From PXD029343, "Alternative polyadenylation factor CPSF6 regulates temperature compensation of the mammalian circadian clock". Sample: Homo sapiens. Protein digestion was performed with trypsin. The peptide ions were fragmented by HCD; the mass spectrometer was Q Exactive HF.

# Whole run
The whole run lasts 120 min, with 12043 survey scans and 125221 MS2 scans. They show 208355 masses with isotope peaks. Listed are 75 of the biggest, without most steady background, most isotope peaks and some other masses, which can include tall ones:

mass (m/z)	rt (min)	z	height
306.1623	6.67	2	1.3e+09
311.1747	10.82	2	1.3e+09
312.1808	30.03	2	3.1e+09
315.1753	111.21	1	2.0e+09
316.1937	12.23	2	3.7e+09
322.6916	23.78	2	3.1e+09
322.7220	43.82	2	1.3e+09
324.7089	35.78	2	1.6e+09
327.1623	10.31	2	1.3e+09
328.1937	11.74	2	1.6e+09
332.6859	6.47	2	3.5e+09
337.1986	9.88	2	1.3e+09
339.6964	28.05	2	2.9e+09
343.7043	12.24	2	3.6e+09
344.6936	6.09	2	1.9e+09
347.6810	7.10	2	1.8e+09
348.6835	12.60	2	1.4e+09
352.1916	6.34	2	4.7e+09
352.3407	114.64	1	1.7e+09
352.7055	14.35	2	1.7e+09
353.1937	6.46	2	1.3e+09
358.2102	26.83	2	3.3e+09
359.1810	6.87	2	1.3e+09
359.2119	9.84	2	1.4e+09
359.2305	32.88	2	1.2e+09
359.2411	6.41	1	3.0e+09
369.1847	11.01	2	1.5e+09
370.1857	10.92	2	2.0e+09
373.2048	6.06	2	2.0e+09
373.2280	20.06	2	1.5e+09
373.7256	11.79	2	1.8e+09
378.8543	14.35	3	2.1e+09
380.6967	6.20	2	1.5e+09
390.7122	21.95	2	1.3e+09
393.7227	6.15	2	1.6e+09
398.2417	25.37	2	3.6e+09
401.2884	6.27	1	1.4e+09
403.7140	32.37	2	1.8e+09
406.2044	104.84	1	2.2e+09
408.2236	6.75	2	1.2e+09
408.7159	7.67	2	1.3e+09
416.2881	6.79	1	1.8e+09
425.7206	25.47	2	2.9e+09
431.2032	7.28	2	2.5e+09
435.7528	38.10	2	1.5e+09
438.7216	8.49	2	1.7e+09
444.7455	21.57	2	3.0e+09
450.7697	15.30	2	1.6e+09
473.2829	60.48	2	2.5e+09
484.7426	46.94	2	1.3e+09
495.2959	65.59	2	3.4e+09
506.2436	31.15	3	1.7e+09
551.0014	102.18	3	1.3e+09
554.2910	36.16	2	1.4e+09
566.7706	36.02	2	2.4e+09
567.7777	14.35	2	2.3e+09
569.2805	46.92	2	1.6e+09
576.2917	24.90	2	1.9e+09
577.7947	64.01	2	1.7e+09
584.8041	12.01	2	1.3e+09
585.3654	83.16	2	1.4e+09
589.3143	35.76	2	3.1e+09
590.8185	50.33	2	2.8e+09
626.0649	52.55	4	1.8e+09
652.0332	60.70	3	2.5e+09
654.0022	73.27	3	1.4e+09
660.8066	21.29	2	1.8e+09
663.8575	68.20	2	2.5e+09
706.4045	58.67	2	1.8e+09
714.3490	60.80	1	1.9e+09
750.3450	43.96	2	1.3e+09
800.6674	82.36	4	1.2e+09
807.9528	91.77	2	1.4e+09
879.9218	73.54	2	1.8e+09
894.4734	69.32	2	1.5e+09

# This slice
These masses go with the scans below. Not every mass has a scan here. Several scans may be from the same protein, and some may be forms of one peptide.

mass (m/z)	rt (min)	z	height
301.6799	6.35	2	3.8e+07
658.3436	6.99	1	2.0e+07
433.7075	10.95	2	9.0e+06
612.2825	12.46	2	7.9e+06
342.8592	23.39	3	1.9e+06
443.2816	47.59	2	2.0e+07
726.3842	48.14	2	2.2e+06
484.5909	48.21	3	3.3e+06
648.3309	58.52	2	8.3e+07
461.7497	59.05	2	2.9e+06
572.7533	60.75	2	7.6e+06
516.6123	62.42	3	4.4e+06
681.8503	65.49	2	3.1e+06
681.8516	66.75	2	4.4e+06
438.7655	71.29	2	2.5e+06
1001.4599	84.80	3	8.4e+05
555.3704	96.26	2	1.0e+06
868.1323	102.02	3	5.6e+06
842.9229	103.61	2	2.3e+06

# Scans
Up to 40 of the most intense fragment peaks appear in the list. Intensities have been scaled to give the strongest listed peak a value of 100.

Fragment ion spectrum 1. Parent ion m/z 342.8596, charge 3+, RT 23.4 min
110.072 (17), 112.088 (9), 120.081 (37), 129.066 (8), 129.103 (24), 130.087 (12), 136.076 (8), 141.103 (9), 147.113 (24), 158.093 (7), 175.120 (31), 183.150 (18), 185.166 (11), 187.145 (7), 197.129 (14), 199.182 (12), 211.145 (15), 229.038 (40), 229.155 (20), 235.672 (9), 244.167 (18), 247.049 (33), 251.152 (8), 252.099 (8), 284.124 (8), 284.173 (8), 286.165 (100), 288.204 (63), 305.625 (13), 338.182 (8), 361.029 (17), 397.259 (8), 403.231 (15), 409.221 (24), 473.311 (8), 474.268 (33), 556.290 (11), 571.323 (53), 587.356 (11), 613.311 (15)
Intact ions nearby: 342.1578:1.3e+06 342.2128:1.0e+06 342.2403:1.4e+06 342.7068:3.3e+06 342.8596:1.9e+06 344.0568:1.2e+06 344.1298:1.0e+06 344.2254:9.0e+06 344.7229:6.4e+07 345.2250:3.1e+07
Peak assignments: 110.07 (Imm-H), 129.10 (y1-H2O), 130.09 (y1-NH3), 147.11 (y1), 284.17 (y2), 397.26 (y3)
Sequences that fit:
* ENATTLLHK (confidence 0.90)

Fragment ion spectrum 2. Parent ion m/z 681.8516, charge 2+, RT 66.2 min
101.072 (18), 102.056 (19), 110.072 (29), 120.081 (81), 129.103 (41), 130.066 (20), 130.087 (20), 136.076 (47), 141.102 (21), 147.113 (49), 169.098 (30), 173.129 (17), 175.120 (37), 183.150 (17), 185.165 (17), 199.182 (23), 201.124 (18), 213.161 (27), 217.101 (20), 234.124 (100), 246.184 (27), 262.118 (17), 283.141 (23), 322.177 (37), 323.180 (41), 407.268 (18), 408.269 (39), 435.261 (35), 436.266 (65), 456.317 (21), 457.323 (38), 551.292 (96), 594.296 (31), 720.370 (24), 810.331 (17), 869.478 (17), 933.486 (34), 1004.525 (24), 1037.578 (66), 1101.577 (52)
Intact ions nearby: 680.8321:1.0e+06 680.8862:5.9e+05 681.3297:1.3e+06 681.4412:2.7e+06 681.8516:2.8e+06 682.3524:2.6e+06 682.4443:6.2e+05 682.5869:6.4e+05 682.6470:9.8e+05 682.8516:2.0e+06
Peak assignments: 120.08 (Imm-F), 175.12 (y1), 234.12 (a2), 262.12 (b2), 283.14 (internal PAN), 551.29 (y10++), 720.37 (y6), 933.49 (y8), 1004.53 (y9), 1037.58 (y10-CH4SO), 1101.58 (y10)
Sequences that fit:
* NFPANVM[Oxidation]DVIAR (confidence 0.80)

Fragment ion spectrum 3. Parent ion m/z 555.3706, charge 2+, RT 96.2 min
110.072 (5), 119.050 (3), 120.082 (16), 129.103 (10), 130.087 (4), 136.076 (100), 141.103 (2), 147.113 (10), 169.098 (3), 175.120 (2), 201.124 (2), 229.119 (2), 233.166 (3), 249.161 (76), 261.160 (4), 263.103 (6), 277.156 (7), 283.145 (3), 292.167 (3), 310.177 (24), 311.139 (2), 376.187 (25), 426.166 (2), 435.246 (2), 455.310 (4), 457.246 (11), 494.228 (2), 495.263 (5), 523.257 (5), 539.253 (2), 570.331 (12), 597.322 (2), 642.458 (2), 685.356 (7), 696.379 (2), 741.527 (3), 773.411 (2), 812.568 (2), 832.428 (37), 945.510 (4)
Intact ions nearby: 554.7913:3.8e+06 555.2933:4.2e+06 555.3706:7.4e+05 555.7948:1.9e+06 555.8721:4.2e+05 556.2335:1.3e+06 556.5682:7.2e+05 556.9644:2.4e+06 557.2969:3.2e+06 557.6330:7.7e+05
Peak assignments: 129.10 (y1-H2O), 130.09 (y1-NH3), 147.11 (y1), 201.12 (b2), 455.31 (y9++), 642.46 (y6), 741.53 (y7), 812.57 (y8)
Sequences that fit:
* LSPAVIVGLLK (confidence 0.85)

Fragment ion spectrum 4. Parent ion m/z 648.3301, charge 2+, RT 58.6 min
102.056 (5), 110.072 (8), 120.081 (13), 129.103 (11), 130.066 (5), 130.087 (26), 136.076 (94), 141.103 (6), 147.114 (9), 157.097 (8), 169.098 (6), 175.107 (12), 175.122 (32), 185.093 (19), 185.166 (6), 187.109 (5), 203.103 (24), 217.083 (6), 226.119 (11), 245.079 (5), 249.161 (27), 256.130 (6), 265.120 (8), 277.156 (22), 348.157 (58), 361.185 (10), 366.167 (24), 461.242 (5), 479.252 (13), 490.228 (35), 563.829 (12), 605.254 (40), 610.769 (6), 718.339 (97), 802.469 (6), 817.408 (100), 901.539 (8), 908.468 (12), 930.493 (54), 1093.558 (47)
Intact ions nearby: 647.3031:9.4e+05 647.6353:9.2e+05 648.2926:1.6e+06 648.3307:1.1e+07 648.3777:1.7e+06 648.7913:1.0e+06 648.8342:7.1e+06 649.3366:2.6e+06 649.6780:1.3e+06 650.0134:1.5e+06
Peak assignments: 102.06 (Imm-E), 136.08 (Imm-Y), 175.11 (a2), 175.12 (y1), 185.09 (b2-H2O), 203.10 (b2), 217.08 (internal DE-CO), 245.08 (internal DE), 249.16 (internal YL-CO), 265.12 (internal TY), 277.16 (internal YL), 348.16 (b3-H2O), 361.19 (y3), 366.17 (b3), 461.24 (b4-H2O), 479.25 (b4), 490.23 (y4), 605.25 (y5), 718.34 (y6), 817.41 (y7), 930.49 (y8), 1093.56 (y9)
Sequences that fit:
* TTYLVLDEADR (confidence 0.99)

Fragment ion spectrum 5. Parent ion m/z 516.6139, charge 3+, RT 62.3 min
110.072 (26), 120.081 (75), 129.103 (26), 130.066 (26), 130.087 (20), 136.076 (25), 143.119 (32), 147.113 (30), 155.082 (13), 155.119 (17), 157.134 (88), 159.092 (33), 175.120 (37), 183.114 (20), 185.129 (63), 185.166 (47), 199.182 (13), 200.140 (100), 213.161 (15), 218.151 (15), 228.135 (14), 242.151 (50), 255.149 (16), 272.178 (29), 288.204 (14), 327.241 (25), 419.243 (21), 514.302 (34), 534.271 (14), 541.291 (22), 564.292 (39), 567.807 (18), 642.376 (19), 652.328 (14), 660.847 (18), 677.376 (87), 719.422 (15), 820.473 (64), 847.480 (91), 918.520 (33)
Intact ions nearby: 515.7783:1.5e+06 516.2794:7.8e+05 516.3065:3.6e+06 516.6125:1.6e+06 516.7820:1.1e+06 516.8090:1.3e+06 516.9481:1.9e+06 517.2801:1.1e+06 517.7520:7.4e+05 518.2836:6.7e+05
Peak assignments: 110.07 (Imm-H), 129.10 (y1-H2O), 130.09 (y1-NH3), 147.11 (y1), 159.09 (Imm-W), 200.14 (a2), 218.15 (y2), 228.14 (b2), 541.29 (y4), 567.81 (y9++), 660.85 (y10++)
Sequences that fit:
* NIWLETHIWHAK (confidence 0.90)

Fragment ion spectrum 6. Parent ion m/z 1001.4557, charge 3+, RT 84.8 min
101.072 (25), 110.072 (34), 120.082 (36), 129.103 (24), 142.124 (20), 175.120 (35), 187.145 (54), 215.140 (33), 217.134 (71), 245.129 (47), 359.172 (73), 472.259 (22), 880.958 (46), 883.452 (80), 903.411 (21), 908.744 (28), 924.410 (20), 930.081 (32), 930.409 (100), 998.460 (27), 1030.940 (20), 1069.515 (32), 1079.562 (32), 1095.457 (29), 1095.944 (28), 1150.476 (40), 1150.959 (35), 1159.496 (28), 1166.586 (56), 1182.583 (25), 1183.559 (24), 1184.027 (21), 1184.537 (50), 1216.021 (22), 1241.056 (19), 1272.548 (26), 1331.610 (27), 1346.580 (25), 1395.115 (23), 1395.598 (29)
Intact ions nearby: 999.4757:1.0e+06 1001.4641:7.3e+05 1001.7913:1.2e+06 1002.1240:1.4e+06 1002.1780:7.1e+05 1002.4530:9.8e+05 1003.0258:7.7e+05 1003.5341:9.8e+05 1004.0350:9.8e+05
Peak assignments: 101.07 (Imm-Q), 110.07 (Imm-H), 120.08 (Imm-F), 175.12 (y1), 187.15 (a2), 215.14 (b2), 359.17 (internal PFN), 472.26 (internal PFNL), 883.45 (y7), 930.08 (y23+++), 930.41 (y23+++ iso1), 1069.52 (y9), 1150.48 (y19-NH3++), 1184.54 (y10), 1272.55 (y21++), 1331.61 (y11)
Sequences that fit:
* ITPFNLQEEM[Oxidation]EEGHFDADGNYFLNR (confidence 0.90)

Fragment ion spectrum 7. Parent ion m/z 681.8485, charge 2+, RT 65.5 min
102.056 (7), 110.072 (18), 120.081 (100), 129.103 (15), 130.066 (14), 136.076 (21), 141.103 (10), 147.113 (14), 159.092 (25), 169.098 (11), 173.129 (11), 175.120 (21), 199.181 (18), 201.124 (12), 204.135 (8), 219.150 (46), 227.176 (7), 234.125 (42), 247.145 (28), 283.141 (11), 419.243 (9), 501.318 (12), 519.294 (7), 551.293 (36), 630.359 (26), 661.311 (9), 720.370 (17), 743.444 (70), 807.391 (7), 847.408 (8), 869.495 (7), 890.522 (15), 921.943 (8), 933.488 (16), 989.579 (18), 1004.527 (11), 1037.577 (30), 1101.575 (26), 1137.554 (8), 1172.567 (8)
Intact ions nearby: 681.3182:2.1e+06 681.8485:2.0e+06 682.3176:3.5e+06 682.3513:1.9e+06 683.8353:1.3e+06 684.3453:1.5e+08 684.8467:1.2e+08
Peak assignments: 120.08 (Imm-F), 175.12 (y1), 234.13 (a2), 283.14 (internal PAN), 519.29 (y10-CH4SO++), 551.29 (y10++), 720.37 (y6), 933.49 (y8), 1004.53 (y9), 1037.58 (y10-CH4SO), 1101.58 (y10)
Sequences that fit:
* NFPANVM[Oxidation]DVIAR (confidence 0.85)

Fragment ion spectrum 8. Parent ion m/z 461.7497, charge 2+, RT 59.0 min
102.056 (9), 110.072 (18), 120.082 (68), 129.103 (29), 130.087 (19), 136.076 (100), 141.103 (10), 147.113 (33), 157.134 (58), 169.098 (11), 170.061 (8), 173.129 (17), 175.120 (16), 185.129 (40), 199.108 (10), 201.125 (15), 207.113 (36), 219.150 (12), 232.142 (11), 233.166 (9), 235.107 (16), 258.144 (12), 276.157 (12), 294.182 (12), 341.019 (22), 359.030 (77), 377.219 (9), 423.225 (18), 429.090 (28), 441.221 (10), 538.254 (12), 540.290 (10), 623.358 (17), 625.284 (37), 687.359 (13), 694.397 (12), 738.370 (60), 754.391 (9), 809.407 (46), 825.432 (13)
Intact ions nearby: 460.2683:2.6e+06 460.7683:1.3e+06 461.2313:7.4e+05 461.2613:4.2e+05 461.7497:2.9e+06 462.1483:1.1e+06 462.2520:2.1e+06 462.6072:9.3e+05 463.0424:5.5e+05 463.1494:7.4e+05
Peak assignments: 102.06 (Imm-E), 120.08 (Imm-F), 129.10 (y1-H2O), 130.09 (y1-NH3), 147.11 (y1), 157.13 (a2), 173.13 (internal LS-CO), 185.13 (b2), 201.13 (internal LS), 258.14 (y2-H2O), 276.16 (y2), 423.23 (y3), 538.25 (y4), 625.28 (y5), 738.37 (y6), 809.41 (y7)
Sequences that fit:
* LALSDFEK (confidence 0.99)

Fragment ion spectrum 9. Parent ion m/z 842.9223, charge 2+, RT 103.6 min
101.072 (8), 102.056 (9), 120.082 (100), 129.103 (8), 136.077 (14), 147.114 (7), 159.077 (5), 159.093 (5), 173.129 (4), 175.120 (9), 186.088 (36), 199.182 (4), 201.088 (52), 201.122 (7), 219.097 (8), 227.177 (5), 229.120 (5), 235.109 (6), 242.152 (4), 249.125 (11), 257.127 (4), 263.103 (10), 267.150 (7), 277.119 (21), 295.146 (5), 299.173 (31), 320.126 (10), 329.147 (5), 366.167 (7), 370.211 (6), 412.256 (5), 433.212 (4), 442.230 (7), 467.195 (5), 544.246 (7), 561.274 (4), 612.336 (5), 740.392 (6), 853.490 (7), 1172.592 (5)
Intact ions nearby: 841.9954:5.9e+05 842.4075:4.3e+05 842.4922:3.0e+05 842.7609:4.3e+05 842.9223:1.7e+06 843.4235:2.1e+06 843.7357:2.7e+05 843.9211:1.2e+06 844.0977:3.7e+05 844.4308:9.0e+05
Peak assignments: 101.07 (Imm-Q), 102.06 (Imm-E), 120.08 (Imm-F), 186.09 (b2), 199.18 (internal LL-CO), 201.09 (y2-H2O), 219.10 (y2), 227.18 (internal LL), 235.11 (internal FD-CO), 242.15 (internal QL), 249.13 (internal FE-CO), 263.10 (internal FD), 267.15 (internal FF-CO), 277.12 (internal FE), 295.15 (internal FF), 299.17 (b3), 320.13 (internal GFD), 329.15 (internal AEQ), 366.17 (y3), 412.26 (b4), 433.21 (internal LGFD), 442.23 (internal LAEQ), 467.20 (internal GFDF), 612.34 (b6), 740.39 (b7), 853.49 (b8), 1172.59 (b11)
Sequences that fit:
* GQLLAEQLGFDFFEA (confidence 0.99)

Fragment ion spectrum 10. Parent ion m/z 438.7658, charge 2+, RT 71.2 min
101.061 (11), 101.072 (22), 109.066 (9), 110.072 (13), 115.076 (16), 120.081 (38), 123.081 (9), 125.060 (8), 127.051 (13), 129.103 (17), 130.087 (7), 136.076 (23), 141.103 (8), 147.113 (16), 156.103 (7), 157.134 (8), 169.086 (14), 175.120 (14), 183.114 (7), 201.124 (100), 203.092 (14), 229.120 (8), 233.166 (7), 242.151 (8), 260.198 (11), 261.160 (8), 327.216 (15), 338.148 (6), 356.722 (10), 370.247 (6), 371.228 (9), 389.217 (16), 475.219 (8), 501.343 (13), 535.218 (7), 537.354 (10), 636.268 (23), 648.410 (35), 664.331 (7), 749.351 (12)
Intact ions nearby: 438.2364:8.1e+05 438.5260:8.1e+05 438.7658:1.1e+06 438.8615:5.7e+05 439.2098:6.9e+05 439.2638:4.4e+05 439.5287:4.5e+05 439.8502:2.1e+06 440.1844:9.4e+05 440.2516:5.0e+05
Peak assignments: 101.07 (Imm-Q), 120.08 (Imm-F), 129.10 (y1-H2O), 130.09 (y1-NH3), 147.11 (y1), 201.12 (a2), 229.12 (b2), 260.20 (y2), 370.25 (y3-H2O), 371.23 (y3-NH3), 389.22 (internal FLQ), 501.34 (y4), 648.41 (y5)
Sequences that fit:
* DIFLQLK (confidence 0.90)

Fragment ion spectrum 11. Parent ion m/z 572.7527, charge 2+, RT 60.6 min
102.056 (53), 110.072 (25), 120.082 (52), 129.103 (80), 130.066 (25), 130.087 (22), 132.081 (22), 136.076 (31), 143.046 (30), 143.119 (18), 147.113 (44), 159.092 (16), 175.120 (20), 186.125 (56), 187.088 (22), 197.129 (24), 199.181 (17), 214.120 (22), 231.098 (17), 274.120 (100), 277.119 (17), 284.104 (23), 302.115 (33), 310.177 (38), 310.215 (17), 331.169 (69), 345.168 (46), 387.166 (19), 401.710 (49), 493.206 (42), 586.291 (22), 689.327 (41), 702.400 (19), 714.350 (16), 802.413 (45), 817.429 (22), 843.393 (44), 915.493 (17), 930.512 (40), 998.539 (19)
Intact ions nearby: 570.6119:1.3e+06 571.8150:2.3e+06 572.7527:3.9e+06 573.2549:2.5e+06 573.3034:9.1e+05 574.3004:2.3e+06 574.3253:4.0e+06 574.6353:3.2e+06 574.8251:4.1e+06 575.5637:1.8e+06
Peak assignments: 102.06 (Imm-E), 120.08 (Imm-F), 129.10 (y1-H2O), 130.09 (y1-NH3), 136.08 (Imm-Y), 147.11 (y1), 159.09 (Imm-W), 274.12 (a2), 284.10 (b2-H2O), 302.12 (b2), 310.18 (y2), 586.29 (y4), 714.35 (y5), 843.39 (y6)
Sequences that fit:
* DWEQFEYK (confidence 0.99)

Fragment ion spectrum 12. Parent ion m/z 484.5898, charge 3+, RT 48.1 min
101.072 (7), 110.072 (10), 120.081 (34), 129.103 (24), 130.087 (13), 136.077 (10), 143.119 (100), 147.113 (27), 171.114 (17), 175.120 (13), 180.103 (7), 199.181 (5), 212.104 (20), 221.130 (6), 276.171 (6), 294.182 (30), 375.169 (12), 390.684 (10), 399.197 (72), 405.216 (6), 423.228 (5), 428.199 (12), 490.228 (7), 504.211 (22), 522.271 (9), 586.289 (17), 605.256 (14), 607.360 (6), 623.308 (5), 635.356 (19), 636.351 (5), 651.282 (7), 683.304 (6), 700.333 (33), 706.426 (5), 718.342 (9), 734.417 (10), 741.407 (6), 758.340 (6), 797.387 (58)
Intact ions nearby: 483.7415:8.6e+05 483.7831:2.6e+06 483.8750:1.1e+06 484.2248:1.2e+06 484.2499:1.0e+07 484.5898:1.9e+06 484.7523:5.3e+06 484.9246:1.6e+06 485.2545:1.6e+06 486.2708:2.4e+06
Against scan 4, the neutral mass is about 156.10 Da heavier. Recurring here: that scan's y1, y4, y5 and y6. Moved by the same mass: scan 4's b3 to 522.27 (b4 here), b4 to 635.36 (b5 here).
Peak assignments: 136.08 (Imm-Y), 175.12 (y1), 490.23 (y4), 522.27 (b4), 605.26 (y5), 607.36 (a5), 635.36 (b5), 700.33 (y6-H2O), 706.43 (a6), 718.34 (y6), 734.42 (b6)
Sequences that fit:
* RTTYLVLDEADR (confidence 0.99)

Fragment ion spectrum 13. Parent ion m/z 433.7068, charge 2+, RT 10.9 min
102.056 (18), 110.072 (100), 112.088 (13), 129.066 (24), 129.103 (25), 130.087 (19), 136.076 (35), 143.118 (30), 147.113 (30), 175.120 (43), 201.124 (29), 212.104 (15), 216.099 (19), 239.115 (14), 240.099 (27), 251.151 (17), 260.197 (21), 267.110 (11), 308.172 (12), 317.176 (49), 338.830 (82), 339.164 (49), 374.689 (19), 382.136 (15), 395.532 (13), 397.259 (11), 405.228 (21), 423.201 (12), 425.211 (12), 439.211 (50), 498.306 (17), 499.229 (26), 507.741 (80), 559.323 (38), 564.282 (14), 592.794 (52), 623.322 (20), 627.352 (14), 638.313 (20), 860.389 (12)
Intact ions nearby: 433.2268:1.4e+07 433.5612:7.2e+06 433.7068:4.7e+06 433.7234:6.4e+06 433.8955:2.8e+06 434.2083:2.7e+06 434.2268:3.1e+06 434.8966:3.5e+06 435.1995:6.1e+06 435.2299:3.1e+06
Peak assignments: 102.06 (Imm-E), 112.09 (Imm-R-NH3), 175.12 (y1), 216.10 (a2), 423.20 (y3), 559.32 (y5-CH4SO), 623.32 (y5)
Sequences that fit:
* NESLTM[Oxidation]R (confidence 0.90)

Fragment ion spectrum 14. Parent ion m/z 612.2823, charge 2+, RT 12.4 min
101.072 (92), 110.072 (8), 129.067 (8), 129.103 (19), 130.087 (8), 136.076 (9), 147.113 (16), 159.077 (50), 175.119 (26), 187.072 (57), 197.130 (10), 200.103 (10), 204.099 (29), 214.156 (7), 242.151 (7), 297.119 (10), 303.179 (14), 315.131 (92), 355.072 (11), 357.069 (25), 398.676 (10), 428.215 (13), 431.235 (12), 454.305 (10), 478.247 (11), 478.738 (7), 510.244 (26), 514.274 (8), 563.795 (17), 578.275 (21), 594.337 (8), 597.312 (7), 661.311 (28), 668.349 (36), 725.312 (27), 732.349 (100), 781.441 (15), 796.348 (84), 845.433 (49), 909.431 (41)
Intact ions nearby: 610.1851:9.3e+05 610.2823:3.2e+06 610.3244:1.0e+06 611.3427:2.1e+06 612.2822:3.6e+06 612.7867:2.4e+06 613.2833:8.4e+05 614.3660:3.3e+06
Peak assignments: 101.07 (Imm-Q), 159.08 (a2), 175.12 (y1), 187.07 (b2), 200.10 (internal AQ), 214.16 (internal QI-CO), 242.15 (internal QI), 297.12 (b3-H2O), 303.18 (y2), 315.13 (b3), 398.68 (y6++), 428.22 (b4), 431.24 (y3), 514.27 (y4-CH4SO), 578.28 (y4), 661.31 (y5-CH4SO), 725.31 (y5), 732.35 (y6-CH4SO), 796.35 (y6), 845.43 (y7-CH4SO), 909.43 (y7)
Sequences that fit:
* DAQIAM[Oxidation]M[Oxidation]QQR (confidence 0.99)

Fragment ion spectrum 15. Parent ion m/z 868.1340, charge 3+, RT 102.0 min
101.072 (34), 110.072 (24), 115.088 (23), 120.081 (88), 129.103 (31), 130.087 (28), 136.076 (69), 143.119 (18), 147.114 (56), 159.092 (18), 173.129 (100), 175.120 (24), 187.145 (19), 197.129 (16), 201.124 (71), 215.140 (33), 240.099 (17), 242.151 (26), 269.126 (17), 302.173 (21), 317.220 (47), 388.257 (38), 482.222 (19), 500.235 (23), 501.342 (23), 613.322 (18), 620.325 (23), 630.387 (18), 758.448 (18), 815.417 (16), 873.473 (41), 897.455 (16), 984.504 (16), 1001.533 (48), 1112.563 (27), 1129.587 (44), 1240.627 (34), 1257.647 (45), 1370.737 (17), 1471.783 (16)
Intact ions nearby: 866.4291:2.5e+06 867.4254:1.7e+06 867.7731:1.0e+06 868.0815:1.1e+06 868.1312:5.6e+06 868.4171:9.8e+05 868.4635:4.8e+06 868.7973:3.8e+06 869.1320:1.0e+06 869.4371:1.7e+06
Peak assignments: 101.07 (Imm-Q), 129.10 (y1-H2O), 130.09 (y1-NH3), 147.11 (y1), 173.13 (a2), 187.15 (internal LT-CO), 197.13 (internal LT-H2O), 201.12 (b2), 215.14 (internal LT), 242.15 (internal IQ), 302.17 (b3), 317.22 (y3), 388.26 (y4), 500.24 (b5-H2O), 501.34 (y5), 613.32 (b6-H2O), 620.33 (y11-H2O++), 630.39 (y6), 758.45 (y7), 815.42 (b8-H2O), 873.47 (y8), 984.50 (y9-NH3), 1001.53 (y9), 1112.56 (y10-NH3), 1129.59 (y10), 1240.63 (y11-NH3), 1257.65 (y11), 1370.74 (y12), 1471.78 (y13)
Sequences that fit:
* SLTSELTTLNATIQQQDQELAGLK (confidence 0.99)

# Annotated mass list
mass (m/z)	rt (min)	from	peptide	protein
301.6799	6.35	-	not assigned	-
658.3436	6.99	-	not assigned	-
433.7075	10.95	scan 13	NESLTM[Oxidation]R	NUMA1
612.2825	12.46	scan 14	DAQIAM[Oxidation]M[Oxidation]QQR	NUMA1
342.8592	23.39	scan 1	ENATTLLHK	KNTC1
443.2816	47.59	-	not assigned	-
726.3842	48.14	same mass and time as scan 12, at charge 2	RTTYLVLDEADR	DDX5
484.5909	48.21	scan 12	RTTYLVLDEADR	DDX5
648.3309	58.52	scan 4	TTYLVLDEADR	DDX5
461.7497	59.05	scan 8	LALSDFEK	KNTC1
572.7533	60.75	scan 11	DWEQFEYK	NUMA1
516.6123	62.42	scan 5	NIWLETHIWHAK	POP1
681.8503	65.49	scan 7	NFPANVM[Oxidation]DVIAR	DDX5
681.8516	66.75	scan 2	NFPANVM[Oxidation]DVIAR (uncertain)	DDX5, if the peptide is right
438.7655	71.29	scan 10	DIFLQLK	KNTC1
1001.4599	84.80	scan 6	ITPFNLQEEM[Oxidation]EEGHFDADGNYFLNR	CD2BP2
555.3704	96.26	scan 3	LSPAVIVGLLK	PHGDH
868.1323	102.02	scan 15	SLTSELTTLNATIQQQDQELAGLK	NUMA1
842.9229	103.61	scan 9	GQLLAEQLGFDFFEA	RAB3B

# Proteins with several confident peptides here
- Scans 1, 8 and 10: 3 peptides of Kinetochore-associated protein 1 (KNTC1, P50748). These scans cover residues 551-557, 706-713 and 1325-1333 of its 2209 residues.
- Scans 4, 7 and 12: 3 peptides of Probable ATP-dependent RNA helicase DDX5 (DDX5, P17844). These scans cover residues 100-111 and 241-252 of its 614 residues. Scan 2 may belong here too.
- Scans 11, 13, 14 and 15: 4 peptides of Nuclear mitotic apparatus protein 1 (NUMA1, Q14980). These scans cover residues 115-122, 248-257, 285-291 and 502-525 of its 2115 residues.